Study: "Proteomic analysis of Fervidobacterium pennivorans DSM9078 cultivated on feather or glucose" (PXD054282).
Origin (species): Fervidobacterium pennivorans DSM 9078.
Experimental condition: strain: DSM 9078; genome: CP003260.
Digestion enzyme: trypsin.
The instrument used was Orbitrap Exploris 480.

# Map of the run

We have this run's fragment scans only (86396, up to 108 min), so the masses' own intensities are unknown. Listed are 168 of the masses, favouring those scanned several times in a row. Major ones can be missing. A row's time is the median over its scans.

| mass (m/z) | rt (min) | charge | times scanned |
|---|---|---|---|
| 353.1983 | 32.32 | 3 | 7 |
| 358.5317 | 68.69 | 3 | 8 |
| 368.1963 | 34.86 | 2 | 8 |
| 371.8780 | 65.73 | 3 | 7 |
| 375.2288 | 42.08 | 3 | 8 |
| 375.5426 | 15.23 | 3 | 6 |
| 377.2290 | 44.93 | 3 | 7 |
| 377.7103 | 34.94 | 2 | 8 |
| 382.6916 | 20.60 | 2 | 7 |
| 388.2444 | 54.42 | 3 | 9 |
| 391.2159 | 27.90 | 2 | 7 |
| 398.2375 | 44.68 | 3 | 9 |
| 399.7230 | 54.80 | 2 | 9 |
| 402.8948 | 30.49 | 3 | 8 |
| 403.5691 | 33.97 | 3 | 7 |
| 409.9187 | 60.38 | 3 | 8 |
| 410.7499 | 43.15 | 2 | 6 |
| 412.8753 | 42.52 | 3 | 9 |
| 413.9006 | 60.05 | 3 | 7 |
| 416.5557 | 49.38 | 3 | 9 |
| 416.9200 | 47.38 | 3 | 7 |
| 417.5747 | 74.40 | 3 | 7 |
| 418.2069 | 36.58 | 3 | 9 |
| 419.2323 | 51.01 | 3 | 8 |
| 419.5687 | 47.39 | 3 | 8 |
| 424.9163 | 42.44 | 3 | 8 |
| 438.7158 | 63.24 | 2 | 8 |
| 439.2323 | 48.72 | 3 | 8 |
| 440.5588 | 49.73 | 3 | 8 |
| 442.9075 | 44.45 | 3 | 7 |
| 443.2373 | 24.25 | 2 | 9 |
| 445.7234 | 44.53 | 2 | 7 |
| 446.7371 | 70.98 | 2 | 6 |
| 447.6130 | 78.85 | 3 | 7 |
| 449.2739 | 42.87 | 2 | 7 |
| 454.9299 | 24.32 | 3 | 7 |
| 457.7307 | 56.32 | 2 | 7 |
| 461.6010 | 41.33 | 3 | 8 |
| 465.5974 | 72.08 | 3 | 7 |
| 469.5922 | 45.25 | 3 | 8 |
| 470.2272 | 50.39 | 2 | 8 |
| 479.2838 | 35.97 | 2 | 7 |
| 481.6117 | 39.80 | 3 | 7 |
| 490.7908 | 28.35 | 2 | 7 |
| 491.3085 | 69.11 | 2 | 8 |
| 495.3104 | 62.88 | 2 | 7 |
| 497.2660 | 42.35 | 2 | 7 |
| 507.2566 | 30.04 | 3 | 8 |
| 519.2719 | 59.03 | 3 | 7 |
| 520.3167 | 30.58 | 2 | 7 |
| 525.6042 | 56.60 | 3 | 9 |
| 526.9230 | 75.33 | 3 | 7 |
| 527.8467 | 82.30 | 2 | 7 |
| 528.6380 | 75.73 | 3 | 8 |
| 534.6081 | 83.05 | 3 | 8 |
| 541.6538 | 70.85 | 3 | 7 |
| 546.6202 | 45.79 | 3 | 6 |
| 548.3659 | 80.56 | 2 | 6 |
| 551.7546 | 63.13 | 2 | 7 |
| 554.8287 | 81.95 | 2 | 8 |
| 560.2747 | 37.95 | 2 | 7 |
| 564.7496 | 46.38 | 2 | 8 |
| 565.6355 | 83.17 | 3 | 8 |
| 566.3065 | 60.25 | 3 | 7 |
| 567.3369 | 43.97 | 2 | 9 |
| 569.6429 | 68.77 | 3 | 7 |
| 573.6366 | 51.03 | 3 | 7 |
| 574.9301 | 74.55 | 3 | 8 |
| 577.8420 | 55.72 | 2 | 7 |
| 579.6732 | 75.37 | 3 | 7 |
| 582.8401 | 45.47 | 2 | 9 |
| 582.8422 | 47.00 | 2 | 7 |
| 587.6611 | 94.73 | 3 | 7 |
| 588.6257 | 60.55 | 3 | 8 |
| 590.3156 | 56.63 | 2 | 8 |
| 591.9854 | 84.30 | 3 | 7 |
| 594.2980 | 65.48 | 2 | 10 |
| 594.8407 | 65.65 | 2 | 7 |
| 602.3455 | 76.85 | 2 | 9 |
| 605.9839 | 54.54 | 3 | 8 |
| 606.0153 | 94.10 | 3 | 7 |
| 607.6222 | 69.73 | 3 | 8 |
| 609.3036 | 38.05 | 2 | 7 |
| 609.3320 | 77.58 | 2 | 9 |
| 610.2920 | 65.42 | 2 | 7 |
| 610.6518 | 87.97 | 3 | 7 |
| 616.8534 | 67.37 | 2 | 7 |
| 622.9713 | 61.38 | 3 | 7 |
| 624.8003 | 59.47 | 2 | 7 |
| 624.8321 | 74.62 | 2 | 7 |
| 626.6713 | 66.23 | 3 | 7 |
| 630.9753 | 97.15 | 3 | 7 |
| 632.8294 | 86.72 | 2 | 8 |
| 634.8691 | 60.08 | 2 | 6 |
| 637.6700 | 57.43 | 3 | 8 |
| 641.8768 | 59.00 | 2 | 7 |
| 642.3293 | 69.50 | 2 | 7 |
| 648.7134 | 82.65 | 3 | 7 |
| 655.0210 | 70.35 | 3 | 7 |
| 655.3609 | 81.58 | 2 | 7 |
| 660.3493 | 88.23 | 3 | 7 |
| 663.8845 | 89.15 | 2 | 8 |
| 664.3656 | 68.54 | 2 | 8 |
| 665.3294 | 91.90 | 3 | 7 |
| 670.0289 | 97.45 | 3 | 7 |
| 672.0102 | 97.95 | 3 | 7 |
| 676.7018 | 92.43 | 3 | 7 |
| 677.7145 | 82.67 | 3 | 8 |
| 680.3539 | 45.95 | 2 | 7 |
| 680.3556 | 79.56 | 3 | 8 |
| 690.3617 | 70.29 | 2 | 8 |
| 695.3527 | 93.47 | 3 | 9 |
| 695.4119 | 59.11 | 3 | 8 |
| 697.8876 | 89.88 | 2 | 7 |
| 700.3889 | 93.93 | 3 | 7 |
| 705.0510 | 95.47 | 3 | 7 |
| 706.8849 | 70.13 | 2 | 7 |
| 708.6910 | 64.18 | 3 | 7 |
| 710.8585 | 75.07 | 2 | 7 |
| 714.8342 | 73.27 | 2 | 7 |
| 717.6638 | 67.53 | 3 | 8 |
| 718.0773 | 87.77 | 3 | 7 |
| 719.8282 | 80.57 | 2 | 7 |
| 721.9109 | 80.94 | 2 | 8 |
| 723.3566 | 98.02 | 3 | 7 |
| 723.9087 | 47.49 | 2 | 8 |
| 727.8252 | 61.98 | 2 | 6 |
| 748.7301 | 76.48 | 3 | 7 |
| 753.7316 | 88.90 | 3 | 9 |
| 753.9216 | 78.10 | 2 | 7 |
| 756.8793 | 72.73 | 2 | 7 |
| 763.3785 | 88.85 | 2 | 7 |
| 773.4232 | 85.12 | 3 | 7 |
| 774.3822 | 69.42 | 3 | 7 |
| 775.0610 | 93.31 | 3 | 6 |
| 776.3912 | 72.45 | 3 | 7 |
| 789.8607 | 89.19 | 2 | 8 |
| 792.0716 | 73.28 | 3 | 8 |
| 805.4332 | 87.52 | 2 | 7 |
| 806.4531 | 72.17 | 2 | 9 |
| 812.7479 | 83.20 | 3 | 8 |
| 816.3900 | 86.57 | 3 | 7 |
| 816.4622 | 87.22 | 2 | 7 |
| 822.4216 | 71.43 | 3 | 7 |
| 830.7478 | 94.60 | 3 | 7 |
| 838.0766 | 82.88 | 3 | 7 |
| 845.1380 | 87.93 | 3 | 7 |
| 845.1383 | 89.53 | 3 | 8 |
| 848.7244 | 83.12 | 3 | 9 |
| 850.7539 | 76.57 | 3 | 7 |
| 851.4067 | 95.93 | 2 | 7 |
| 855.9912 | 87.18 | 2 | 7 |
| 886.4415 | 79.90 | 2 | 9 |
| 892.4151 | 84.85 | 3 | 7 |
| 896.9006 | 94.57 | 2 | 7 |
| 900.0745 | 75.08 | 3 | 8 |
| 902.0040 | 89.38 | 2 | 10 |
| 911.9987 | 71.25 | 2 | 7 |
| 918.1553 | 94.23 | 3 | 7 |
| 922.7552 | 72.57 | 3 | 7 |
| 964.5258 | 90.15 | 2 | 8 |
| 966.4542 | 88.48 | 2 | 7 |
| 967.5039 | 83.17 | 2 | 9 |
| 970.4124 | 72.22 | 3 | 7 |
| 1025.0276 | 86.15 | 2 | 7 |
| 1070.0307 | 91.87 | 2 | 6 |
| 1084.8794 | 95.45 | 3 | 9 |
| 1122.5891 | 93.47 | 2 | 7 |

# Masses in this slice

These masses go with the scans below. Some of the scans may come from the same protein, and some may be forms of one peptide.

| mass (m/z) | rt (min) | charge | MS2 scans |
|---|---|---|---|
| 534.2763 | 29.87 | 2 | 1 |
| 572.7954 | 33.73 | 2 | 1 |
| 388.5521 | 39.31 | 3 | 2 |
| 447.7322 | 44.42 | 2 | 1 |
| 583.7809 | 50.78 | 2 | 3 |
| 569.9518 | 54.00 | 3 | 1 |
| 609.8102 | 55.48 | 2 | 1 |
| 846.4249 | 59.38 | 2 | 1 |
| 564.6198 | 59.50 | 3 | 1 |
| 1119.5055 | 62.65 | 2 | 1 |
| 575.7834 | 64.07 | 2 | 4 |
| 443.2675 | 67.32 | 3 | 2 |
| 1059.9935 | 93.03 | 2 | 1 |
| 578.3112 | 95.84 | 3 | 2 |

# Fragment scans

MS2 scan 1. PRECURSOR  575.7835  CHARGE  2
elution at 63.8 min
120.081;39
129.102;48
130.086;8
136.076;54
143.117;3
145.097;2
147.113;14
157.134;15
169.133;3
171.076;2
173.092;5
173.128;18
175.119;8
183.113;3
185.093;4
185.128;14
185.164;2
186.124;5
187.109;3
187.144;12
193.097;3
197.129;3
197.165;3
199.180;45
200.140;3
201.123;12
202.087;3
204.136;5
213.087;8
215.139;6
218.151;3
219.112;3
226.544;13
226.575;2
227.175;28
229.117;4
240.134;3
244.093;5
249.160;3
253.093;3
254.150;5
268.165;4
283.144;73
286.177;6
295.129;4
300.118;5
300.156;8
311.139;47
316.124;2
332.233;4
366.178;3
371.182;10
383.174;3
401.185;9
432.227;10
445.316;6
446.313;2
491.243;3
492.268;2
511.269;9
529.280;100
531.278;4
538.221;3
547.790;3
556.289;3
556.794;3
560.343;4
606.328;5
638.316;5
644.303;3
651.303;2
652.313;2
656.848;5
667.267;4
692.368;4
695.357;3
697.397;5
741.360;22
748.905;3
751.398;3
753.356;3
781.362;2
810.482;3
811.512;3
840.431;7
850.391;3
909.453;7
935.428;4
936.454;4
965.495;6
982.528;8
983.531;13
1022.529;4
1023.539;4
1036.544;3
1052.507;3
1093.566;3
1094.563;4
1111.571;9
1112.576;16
Assignments:
mz,ion
147.113,y1+ +K
432.227,y4+ +PGM
529.280,y5+ +P
644.303,y6+ +D
741.360,y7+ +P
371.182,y7++
840.431,y8+ +V
311.139,b2+ +FY
129.102,y1-H2O+
130.086,y1-NH3+
283.144,a2+
169.133,VP-CO internal
185.093,PD-CO internal
197.129,VP internal
213.087,PD internal
383.174,PPGM internal
120.081,Imm-F
136.076,Imm-Y
Leading candidate: FYVPDPPGMK - near certain, 98%
Probable co-eluting peptide: ILLATVEGDIHDIGKK [z=3] - b2+ 227.175, y4+ 445.316, y5+ 560.343, y6+ 697.397, y7+ 810.482, y9+ 982.528, y10+ 1111.571

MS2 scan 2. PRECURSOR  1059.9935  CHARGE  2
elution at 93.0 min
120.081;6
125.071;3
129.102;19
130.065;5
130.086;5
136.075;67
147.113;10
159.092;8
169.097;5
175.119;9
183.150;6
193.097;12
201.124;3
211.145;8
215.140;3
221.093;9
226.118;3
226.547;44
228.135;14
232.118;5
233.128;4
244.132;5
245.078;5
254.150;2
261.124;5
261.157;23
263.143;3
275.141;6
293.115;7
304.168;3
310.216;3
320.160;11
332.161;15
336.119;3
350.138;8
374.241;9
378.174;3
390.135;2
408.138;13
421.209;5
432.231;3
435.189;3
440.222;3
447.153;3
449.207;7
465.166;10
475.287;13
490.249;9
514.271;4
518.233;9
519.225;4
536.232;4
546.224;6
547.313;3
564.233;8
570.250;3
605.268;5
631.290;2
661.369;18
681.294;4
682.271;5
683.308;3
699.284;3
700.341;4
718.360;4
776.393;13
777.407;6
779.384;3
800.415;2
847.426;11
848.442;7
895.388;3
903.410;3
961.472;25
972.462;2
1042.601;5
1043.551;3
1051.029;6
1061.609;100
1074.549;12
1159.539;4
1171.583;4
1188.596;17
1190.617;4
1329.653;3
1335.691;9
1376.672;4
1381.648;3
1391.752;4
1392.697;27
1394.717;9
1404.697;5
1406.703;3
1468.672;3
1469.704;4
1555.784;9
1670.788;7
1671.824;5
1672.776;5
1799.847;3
Assignments:
mz,ion
147.113,y1+ +K
261.157,y2+ +N
374.241,y3+ +L
475.287,y4+ +T
661.369,y5+ +W
776.393,y6+ +D
847.426,y7+ +A
961.472,y8+ +N
1074.549,y9+ +L
1188.596,y10+ +N
1335.691,y11+ +F
1392.697,y12+ +G
1555.784,y13+ +Y
1670.788,y14+ +D
1799.847,y15+ +E
320.160,b3+ +VGY
449.207,b4+ +E
564.233,b5+ +D
130.086,y1-NH3+
244.132,y2-NH3+
1171.583,y10-NH3+
546.224,b5-H2O+
129.102,a2+
421.209,a4+
193.097,GY-CO internal
215.140,TL internal
221.093,GY internal
228.135,NL internal
245.078,ED internal
293.115,YE internal
336.119,DYG internal
350.138,GYE internal
408.138,YED internal
465.166,GYED internal
120.081,Imm-F
136.075,Imm-Y
159.092,Imm-W
Leading candidate: VGYEDYGFNLNADWTLNK - near certain, 99%

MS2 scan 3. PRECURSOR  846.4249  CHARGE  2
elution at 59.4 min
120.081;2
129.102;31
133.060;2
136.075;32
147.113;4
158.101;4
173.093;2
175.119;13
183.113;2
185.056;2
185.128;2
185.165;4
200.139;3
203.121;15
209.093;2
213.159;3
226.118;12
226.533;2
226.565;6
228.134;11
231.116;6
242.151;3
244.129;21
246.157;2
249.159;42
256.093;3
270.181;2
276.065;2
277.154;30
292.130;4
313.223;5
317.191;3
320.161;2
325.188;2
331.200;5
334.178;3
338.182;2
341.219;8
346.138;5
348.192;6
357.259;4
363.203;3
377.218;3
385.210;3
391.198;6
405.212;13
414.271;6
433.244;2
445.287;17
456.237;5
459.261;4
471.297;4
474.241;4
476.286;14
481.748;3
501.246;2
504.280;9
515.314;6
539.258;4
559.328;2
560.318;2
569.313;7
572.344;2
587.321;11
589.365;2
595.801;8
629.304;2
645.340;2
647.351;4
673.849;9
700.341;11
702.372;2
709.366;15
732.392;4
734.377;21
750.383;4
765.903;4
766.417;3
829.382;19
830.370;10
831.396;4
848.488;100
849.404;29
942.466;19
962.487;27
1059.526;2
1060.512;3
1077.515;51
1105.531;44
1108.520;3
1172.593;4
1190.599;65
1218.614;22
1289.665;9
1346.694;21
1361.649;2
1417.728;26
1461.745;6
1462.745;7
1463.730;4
Assignments:
mz,ion
175.119,y1+ +R
338.182,y2+ +Y
501.246,y3+ +Y
629.304,y4+ +Q
700.341,y5+ +A
829.382,y6+ +E
942.466,y7+ +I
1105.531,y8+ +Y
1218.614,y9+ +L
1461.745,y11+ +DK
231.116,b2+ +MV
474.241,b4+ +DK
587.321,b5+ +L
750.383,b6+ +Y
569.313,b5-H2O+
203.121,a2+
559.328,a5+
136.075,Imm-Y
1462.745,y11+ M+1
Leading candidate: MVDKLYIEAQYYR - near certain, 99%

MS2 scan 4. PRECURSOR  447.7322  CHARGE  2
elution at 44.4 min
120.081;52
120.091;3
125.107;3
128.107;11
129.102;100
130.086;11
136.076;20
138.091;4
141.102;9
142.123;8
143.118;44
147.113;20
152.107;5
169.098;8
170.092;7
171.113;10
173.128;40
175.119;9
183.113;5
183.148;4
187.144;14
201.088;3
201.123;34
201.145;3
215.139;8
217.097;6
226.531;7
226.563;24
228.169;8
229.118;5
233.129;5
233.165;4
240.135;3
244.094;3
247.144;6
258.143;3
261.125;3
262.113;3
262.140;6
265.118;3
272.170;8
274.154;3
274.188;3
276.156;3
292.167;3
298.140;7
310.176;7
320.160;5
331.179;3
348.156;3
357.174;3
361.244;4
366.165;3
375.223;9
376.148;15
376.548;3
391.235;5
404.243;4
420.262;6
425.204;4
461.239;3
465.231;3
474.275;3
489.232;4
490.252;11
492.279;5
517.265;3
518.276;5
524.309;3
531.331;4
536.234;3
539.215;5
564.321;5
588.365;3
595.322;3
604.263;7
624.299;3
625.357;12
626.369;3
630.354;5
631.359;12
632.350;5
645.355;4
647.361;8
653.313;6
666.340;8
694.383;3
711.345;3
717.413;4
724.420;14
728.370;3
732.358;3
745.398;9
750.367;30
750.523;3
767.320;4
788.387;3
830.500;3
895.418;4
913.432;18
Assignments:
mz,ion
147.113,y1+ +K
310.176,y2+ +Y
425.204,y3+ +D
666.340,y5+ +IQ
229.118,b2+ +DL
129.102,y1-H2O+
130.086,y1-NH3+
292.167,y2-H2O+
536.234,y4-NH3+
201.123,a2+
136.076,Imm-Y
Leading candidate: DLIQDYK - long shot, 35%; something unlisted - likely, 65%

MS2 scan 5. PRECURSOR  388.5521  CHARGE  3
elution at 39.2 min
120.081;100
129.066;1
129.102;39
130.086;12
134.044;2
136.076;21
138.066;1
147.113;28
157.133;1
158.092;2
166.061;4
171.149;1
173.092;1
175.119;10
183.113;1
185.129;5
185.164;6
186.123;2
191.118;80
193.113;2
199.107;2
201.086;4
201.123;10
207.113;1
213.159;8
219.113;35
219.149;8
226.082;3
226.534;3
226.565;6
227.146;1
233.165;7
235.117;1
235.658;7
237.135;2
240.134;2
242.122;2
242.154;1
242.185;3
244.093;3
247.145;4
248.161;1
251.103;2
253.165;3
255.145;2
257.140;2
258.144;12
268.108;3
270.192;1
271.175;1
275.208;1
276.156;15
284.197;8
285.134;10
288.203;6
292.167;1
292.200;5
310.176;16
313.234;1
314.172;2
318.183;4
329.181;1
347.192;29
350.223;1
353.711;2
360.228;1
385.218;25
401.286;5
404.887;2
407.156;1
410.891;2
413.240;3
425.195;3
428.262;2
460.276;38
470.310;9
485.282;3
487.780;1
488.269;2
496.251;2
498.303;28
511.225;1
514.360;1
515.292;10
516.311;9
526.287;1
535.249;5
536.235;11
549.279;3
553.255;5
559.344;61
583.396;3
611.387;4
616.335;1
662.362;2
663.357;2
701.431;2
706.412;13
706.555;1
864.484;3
Assignments:
mz,ion
147.113,y1+ +K
310.176,y2+ +Y
270.192,b2+ +LR
385.218,b3+ +D
193.113,b3++
498.303,b4+ +L
611.387,b5+ +I
129.102,y1-H2O+
130.086,y1-NH3+
292.167,y2-H2O+
535.249,y4-H2O+
536.235,y4-NH3+
253.165,b2-NH3+
470.310,a4+
583.396,a5+
136.076,Imm-Y
Leading candidate: LRDLIQDYK - near certain, 99%
Probable co-eluting peptide: AFVLAEK [z=2] - b2+ 219.113, y2+ 276.156, b3+ 318.183, y3+ 347.192, y4+ 460.276, y5+ 559.344, y6+ 706.412

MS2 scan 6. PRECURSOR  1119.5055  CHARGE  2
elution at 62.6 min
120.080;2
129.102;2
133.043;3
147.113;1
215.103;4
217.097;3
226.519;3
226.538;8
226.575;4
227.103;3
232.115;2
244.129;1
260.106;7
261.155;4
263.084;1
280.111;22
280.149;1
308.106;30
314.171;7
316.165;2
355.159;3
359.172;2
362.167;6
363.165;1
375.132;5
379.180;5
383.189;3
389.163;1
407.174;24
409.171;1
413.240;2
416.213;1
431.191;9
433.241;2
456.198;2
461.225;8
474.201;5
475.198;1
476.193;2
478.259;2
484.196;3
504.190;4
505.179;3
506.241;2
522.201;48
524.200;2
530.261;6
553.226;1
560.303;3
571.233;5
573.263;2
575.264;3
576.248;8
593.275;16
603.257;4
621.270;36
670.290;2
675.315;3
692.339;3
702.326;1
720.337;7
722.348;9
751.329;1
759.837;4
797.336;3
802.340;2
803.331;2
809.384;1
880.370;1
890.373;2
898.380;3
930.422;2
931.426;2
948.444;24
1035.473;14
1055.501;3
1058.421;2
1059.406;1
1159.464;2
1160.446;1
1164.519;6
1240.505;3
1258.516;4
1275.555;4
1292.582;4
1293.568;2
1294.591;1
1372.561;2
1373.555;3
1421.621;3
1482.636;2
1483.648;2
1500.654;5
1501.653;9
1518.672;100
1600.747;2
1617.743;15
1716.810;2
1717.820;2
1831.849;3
Assignments:
mz,ion
147.113,y1+ +K
261.155,y2+ +N
722.348,y6+
948.444,y8+ +PE
1035.473,y9+ +S
1164.519,y10+ +E
1292.582,y11+ +Q
1421.621,y12+ +E
1518.672,y13+ +P
759.837,y13++
1617.743,y14+ +V
1716.810,y15+ +V
1831.849,y16+ +D
308.106,b2+ +C[+57.0215]F
407.174,b3+ +V
522.201,b4+ +D
621.270,b5+ +V
720.337,b6+ +V
129.102,y1-H2O+
244.129,y2-NH3+
931.426,y8-NH3+
1275.555,y11-NH3+
1500.654,y13-H2O+
1501.653,y13-NH3+
751.329,y13-NH3++
389.163,b3-H2O+
504.190,b4-H2O+
603.257,b5-H2O+
702.326,b6-H2O+
133.043,a1+
280.111,a2+
379.180,a3+
593.275,a5+
692.339,a6+
215.103,VD internal
227.103,PE internal
314.171,VDV internal
355.159,PEQ internal
413.240,VDVV internal
475.198,C[+57.0215]TVN internal
571.233,PEQES internal
120.080,Imm-F
1717.820,y15+ M+1
Leading candidate: C[+57.0215]FVDVVPEQESPETC[+57.0215]TVNK - near certain, 99%

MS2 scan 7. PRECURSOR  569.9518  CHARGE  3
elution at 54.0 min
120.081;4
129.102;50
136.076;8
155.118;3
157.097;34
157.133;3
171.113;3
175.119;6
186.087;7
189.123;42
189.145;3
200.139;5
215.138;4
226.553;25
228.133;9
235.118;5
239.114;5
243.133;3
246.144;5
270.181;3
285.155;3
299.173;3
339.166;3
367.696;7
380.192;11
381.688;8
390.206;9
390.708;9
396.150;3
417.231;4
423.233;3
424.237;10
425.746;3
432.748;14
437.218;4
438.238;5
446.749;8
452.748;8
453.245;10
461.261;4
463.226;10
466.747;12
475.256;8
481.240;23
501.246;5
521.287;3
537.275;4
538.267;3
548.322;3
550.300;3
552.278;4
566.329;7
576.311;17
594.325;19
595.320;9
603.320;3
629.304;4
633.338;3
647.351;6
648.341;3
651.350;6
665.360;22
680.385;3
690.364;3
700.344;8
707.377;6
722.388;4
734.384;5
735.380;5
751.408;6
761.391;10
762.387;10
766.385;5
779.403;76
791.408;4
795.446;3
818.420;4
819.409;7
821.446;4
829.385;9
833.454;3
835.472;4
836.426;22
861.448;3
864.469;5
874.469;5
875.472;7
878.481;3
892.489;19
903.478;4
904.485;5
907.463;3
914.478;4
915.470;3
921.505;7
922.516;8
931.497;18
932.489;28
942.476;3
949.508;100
Relative to scan 3, this peptide measures about 16.00 Da heavier. The peaks in common include scan 3's y1+, y3+, y4+, y5+, y6+ and y7+. Moved by the same mass: that scan's b5+ to 603.320, b6+ to 766.385.
Assignments:
mz,ion
175.119,y1+ +R
501.246,y3+ +YY
629.304,y4+ +Q
700.344,y5+ +A
829.385,y6+ +E
942.476,y7+ +I
603.320,b5+
766.385,b6+ +Y
463.226,y7-NH3++
861.448,b7-H2O+
136.076,Imm-Y
Leading candidate: M[+15.9949]VDKLYIEAQYYR - very likely, 90%

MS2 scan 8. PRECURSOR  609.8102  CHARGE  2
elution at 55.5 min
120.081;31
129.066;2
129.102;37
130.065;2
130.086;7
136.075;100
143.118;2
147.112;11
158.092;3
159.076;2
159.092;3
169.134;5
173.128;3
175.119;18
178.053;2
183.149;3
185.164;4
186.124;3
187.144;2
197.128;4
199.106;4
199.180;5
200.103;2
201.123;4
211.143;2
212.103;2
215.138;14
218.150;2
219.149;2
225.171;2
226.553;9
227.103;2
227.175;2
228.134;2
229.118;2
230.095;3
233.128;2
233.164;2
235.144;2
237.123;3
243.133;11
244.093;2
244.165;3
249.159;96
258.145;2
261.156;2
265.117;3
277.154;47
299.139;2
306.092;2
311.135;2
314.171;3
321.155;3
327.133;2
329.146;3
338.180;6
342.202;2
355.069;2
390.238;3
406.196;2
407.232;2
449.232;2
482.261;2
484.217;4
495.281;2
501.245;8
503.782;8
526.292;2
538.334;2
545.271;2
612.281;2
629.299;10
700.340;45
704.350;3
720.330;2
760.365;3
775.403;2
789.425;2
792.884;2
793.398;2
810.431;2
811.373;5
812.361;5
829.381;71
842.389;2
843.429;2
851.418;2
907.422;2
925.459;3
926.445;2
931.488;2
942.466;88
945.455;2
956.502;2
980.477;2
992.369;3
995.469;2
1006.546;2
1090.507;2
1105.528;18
Compared with scan 3, the neutral mass is about 473.23 Da lighter. Recurring here: scan 3's y1+, y2+, y3+, y4+, y5+, y6+, y7+ and y8+. Moved by the same mass: that scan's b6+ to 277.154 (b2+ here).
Assignments:
mz,ion
175.119,y1+ +R
338.180,y2+ +Y
501.245,y3+ +Y
629.299,y4+ +Q
700.340,y5+ +A
829.381,y6+ +E
942.466,y7+ +I
1105.528,y8+ +Y
277.154,b2+ +LY
390.238,b3+ +I
158.092,y1-NH3+
321.155,y2-NH3+
484.217,y3-NH3+
612.281,y4-NH3+
811.373,y6-H2O+
812.361,y6-NH3+
249.159,a2+
200.103,AQ internal
215.138,IE-CO internal
243.133,IE internal
299.139,YY-CO internal
311.135,EAQ-H2O internal
314.171,IEA internal
327.133,YY internal
329.146,EAQ internal
406.196,YIE internal
136.075,Imm-Y
Leading candidate: LYIEAQYYR - near certain, 99%

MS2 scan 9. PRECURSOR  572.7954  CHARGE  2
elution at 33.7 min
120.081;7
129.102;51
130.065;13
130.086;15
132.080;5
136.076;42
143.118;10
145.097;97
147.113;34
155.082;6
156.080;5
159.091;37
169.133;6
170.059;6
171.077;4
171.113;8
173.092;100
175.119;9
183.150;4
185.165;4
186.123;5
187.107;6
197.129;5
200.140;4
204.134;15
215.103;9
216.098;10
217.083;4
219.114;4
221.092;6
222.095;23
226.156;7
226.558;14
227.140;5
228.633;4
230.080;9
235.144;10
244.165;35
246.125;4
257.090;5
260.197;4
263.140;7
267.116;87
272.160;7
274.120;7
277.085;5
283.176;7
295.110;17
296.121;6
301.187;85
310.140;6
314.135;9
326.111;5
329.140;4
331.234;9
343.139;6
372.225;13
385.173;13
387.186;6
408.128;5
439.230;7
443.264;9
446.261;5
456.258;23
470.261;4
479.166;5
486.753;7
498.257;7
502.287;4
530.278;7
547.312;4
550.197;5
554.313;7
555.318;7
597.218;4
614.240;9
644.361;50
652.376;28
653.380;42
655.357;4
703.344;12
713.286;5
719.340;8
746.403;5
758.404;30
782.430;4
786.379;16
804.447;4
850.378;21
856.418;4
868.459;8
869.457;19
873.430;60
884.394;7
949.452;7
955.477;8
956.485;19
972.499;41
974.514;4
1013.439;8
Assignments:
mz,ion
147.113,y1+ +K
260.197,y2+ +I
331.234,y3+ +A
446.261,y4+ +D
547.312,y5+ +T
644.361,y6+ +P
758.404,y7+ +N
873.430,y8+ +D
972.499,y9+ +V
486.753,y9++
173.092,b2+ +TA
272.160,b3+ +V
387.186,b4+ +D
129.102,y1-H2O+
130.086,y1-NH3+
530.278,y5-NH3+
955.477,y9-NH3+
155.082,b2-H2O+
145.097,a2+
244.165,a3+
314.135,PTD internal
385.173,PTDA internal
498.257,PTDAI internal
Leading candidate: TAVDNPTDAIK - near certain, 99%

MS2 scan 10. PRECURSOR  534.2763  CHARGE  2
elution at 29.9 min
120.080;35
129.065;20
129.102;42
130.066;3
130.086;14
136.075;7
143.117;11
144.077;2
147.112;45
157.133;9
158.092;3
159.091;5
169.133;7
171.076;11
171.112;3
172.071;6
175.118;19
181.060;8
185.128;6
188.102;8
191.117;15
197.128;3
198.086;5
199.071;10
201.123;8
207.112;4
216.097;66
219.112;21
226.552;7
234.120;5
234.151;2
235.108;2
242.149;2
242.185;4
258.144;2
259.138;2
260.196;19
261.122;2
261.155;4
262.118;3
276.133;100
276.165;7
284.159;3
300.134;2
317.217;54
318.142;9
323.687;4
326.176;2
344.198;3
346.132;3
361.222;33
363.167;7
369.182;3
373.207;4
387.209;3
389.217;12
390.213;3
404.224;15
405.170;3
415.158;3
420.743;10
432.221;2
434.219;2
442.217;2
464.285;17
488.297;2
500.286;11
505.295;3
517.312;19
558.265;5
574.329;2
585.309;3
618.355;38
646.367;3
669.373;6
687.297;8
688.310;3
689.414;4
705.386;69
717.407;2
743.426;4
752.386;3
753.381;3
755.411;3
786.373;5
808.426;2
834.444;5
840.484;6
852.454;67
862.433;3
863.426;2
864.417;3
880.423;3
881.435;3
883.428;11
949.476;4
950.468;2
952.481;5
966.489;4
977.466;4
Assignments: none
Leading candidate: not identified

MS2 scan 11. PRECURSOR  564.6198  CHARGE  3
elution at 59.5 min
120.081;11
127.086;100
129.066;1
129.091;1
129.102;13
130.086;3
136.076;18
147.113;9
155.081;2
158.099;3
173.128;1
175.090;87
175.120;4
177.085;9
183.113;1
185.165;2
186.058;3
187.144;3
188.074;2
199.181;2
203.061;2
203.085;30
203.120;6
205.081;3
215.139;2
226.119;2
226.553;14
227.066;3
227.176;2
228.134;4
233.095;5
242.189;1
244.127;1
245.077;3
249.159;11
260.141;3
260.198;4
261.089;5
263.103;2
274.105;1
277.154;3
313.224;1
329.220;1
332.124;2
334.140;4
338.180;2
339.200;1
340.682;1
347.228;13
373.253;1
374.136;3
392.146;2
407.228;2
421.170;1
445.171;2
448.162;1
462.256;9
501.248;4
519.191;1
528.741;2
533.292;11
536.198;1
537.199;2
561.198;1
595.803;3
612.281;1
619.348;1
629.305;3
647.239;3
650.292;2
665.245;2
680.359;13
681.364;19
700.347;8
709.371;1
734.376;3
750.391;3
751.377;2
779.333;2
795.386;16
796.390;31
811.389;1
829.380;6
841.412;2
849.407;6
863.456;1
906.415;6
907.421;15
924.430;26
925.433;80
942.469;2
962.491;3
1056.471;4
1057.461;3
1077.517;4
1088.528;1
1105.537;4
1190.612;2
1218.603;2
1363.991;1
Same neutral mass as scan 3, at another charge and at about the same time. Recurring here: scan 3's y2+, y3+, y4+, y5+, y6+, y7+, y8+ and y9+.
Assignments:
mz,ion
175.120,y1+ +R
338.180,y2+ +Y
501.248,y3+ +Y
629.305,y4+ +Q
700.347,y5+ +A
829.380,y6+ +E
942.469,y7+ +I
1105.537,y8+ +Y
1218.603,y9+ +L
750.391,b6+
863.456,b7+ +I
612.281,y4-NH3+
811.389,y6-H2O+
925.433,y7-NH3+
203.120,a2+
136.076,Imm-Y
Leading candidate: MVDKLYIEAQYYR - near certain, 99%

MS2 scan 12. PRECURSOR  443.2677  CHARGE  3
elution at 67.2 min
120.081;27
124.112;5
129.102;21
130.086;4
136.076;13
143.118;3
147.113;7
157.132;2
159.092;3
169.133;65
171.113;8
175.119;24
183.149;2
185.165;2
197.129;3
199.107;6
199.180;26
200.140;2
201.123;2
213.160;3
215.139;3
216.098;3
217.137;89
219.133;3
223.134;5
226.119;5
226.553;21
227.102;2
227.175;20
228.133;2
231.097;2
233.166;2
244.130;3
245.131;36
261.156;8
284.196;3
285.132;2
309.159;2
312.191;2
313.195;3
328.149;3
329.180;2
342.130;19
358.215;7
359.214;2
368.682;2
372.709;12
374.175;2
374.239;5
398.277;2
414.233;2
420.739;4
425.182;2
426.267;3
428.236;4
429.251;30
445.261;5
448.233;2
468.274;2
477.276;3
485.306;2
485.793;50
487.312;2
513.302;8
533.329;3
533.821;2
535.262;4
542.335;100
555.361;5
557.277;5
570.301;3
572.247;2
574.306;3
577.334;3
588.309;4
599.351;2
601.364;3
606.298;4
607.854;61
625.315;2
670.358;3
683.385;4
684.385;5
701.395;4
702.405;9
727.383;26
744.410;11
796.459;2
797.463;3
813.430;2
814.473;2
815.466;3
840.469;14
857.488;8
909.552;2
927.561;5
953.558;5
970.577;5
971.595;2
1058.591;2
Assignments:
mz,ion
175.119,y1+ +R
445.261,y3+ +NR
223.134,y3++
574.306,y4+ +E
744.410,y6+ +GL
372.709,y6++
857.488,y7+ +I
429.251,y7++
970.577,y8+ +L
485.793,y8++
542.335,y9++ +I
607.854,y10++ +M
245.131,b2+ +IM
358.215,b3+ +I
428.236,y3-NH3+
557.277,y4-NH3+
670.358,y5-NH3+
727.383,y6-NH3+
840.469,y7-NH3+
420.739,y7-NH3++
953.558,y8-NH3+
477.276,y8-NH3++
533.329,y9-H2O++
533.821,y9-NH3++
217.137,a2+
143.118,IG-CO internal
171.113,IG internal
199.180,IL-CO internal
227.175,IL internal
284.196,LIG internal
Leading candidate: IMILIGLENRR - near certain, 99%

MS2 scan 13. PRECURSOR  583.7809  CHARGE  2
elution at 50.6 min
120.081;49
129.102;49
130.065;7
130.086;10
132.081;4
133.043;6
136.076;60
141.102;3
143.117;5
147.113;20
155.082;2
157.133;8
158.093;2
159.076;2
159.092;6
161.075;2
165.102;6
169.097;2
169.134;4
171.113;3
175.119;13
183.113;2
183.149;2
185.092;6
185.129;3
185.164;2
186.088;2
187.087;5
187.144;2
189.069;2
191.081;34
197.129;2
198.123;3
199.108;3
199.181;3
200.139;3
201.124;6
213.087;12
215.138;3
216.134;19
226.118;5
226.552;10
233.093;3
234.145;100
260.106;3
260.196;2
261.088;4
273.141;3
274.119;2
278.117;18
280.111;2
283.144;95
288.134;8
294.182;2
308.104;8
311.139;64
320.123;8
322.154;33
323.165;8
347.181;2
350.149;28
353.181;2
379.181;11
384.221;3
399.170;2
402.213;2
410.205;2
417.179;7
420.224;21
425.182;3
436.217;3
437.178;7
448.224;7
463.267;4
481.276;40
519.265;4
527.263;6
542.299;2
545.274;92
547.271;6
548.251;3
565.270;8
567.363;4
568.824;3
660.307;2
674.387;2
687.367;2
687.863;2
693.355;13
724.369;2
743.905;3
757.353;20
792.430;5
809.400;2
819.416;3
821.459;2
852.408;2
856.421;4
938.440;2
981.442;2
Relative to scan 1, the neutral mass is about 15.99 Da heavier. Shared peaks include scan 1's b2+ and y1+. Shifted by that mass, divided by the ion's charge: scan 1's y4+ to 448.224, y5+ to 545.274, y6+ to 660.307, y7+ to 757.353, y7++ to 379.181.
Assignments:
mz,ion
147.113,y1+ +K
448.224,y4+ +PGM[+15.9949]
545.274,y5+ +P
273.141,y5++
660.307,y6+ +D
757.353,y7+ +P
379.181,y7++
856.421,y8+ +V
311.139,b2+ +FY
410.205,b3+ +V
129.102,y1-H2O+
130.086,y1-NH3+
384.221,y4-CH4SO+
481.276,y5-CH4SO+
693.355,y7-CH4SO+
347.181,y7-CH4SO++
283.144,a2+
155.082,PG internal
169.134,VP-CO internal
185.092,PD-CO internal
197.129,VP internal
213.087,PD internal
399.170,PPGM[+15.9949] internal
120.081,Imm-F
136.076,Imm-Y
Leading candidate: FYVPDPPGM[+15.9949]K - near certain, 99%

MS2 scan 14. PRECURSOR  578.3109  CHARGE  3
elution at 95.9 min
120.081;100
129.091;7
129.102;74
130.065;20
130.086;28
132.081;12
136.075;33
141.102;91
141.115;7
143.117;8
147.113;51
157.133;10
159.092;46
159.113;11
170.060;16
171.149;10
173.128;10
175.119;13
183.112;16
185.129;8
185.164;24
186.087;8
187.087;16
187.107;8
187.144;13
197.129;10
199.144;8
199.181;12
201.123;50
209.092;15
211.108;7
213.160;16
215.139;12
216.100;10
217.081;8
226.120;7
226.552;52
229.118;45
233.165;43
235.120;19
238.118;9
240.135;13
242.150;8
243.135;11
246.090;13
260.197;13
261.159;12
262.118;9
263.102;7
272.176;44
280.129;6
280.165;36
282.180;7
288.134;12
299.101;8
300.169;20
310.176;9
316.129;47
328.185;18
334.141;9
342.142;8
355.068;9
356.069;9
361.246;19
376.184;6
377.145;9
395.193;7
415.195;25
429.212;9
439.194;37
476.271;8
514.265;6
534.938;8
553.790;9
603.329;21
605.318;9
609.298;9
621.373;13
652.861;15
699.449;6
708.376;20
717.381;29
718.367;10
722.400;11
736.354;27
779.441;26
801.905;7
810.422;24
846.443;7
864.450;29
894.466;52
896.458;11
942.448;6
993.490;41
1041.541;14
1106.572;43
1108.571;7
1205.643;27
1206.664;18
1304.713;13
Assignments:
mz,ion
147.113,y1+ +K
260.197,y2+ +L
361.246,y3+ +T
476.271,y4+ +D
605.318,y5+ +E
736.354,y6+ +M
864.450,y7+ +K
993.490,y8+ +E
1106.572,y9+ +L
553.790,y9++
1205.643,y10+ +V
603.329,y10++
1304.713,y11+ +V
652.861,y11++
717.381,y12++ +E
810.422,y13++ +W
300.169,b2+ +IW
429.212,b3+ +E
129.102,y1-H2O+
130.086,y1-NH3+
846.443,y7-H2O+
708.376,y12-H2O++
801.905,y13-NH3++
272.176,a2+
310.176,EVV-H2O internal
328.185,EVV internal
415.195,WEV internal
514.265,WEVV internal
159.092,Imm-W
Leading candidate: IWEVVLEKMEDTLK - near certain, 99%

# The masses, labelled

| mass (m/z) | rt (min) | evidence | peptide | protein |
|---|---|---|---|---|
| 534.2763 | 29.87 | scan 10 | no label | - |
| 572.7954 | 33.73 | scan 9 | TAVDNPTDAIK | Rrf2 family protein, putative transcriptional regulator (H9UEZ8) |
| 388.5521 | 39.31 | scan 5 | LRDLIQDYK | Rrf2 family protein, putative transcriptional regulator (H9UEZ8) |
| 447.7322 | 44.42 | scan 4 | DLIQDYK (only a guess) | Rrf2 family protein, putative transcriptional regulator (H9UEZ8), if the peptide is right |
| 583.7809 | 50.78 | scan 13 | FYVPDPPGM[+15.9949]K | Uncharacterized protein (H9UF03) |
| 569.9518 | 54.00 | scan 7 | M[+15.9949]VDKLYIEAQYYR | Uncharacterized protein (H9UF03) |
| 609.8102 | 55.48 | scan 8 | LYIEAQYYR | Uncharacterized protein (H9UF03) |
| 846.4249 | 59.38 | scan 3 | MVDKLYIEAQYYR | Uncharacterized protein (H9UF03) |
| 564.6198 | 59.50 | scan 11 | MVDKLYIEAQYYR | Uncharacterized protein (H9UF03) |
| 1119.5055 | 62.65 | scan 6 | C[+57.0215]FVDVVPEQESPETC[+57.0215]TVNK | Rrf2 family protein, putative transcriptional regulator (H9UEZ8) |
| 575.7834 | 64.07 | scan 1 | FYVPDPPGMK | Uncharacterized protein (H9UF03) |
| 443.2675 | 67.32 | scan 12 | IMILIGLENRR | Rrf2 family protein, putative transcriptional regulator (H9UEZ8) |
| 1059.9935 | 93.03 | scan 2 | VGYEDYGFNLNADWTLNK | Uncharacterized protein (H9UF03) |
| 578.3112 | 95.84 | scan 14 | IWEVVLEKMEDTLK | Rrf2 family protein, putative transcriptional regulator (H9UEZ8) |

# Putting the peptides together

- Scans 1, 2, 3, 7, 8, 11 and 13: 4 peptides of Uncharacterized protein (Ferpe_2049, H9UF03). These scans cover residues 39-56 and 132-154 of its 168 residues.
- Scans 5, 6, 9, 12 and 14: 5 peptides of Rrf2 family protein, putative transcriptional regulator (Ferpe_2044, H9UEZ8). These scans cover residues 9-19, 77-120 and 124-132 of its 137 residues. Scan 4 may belong here too.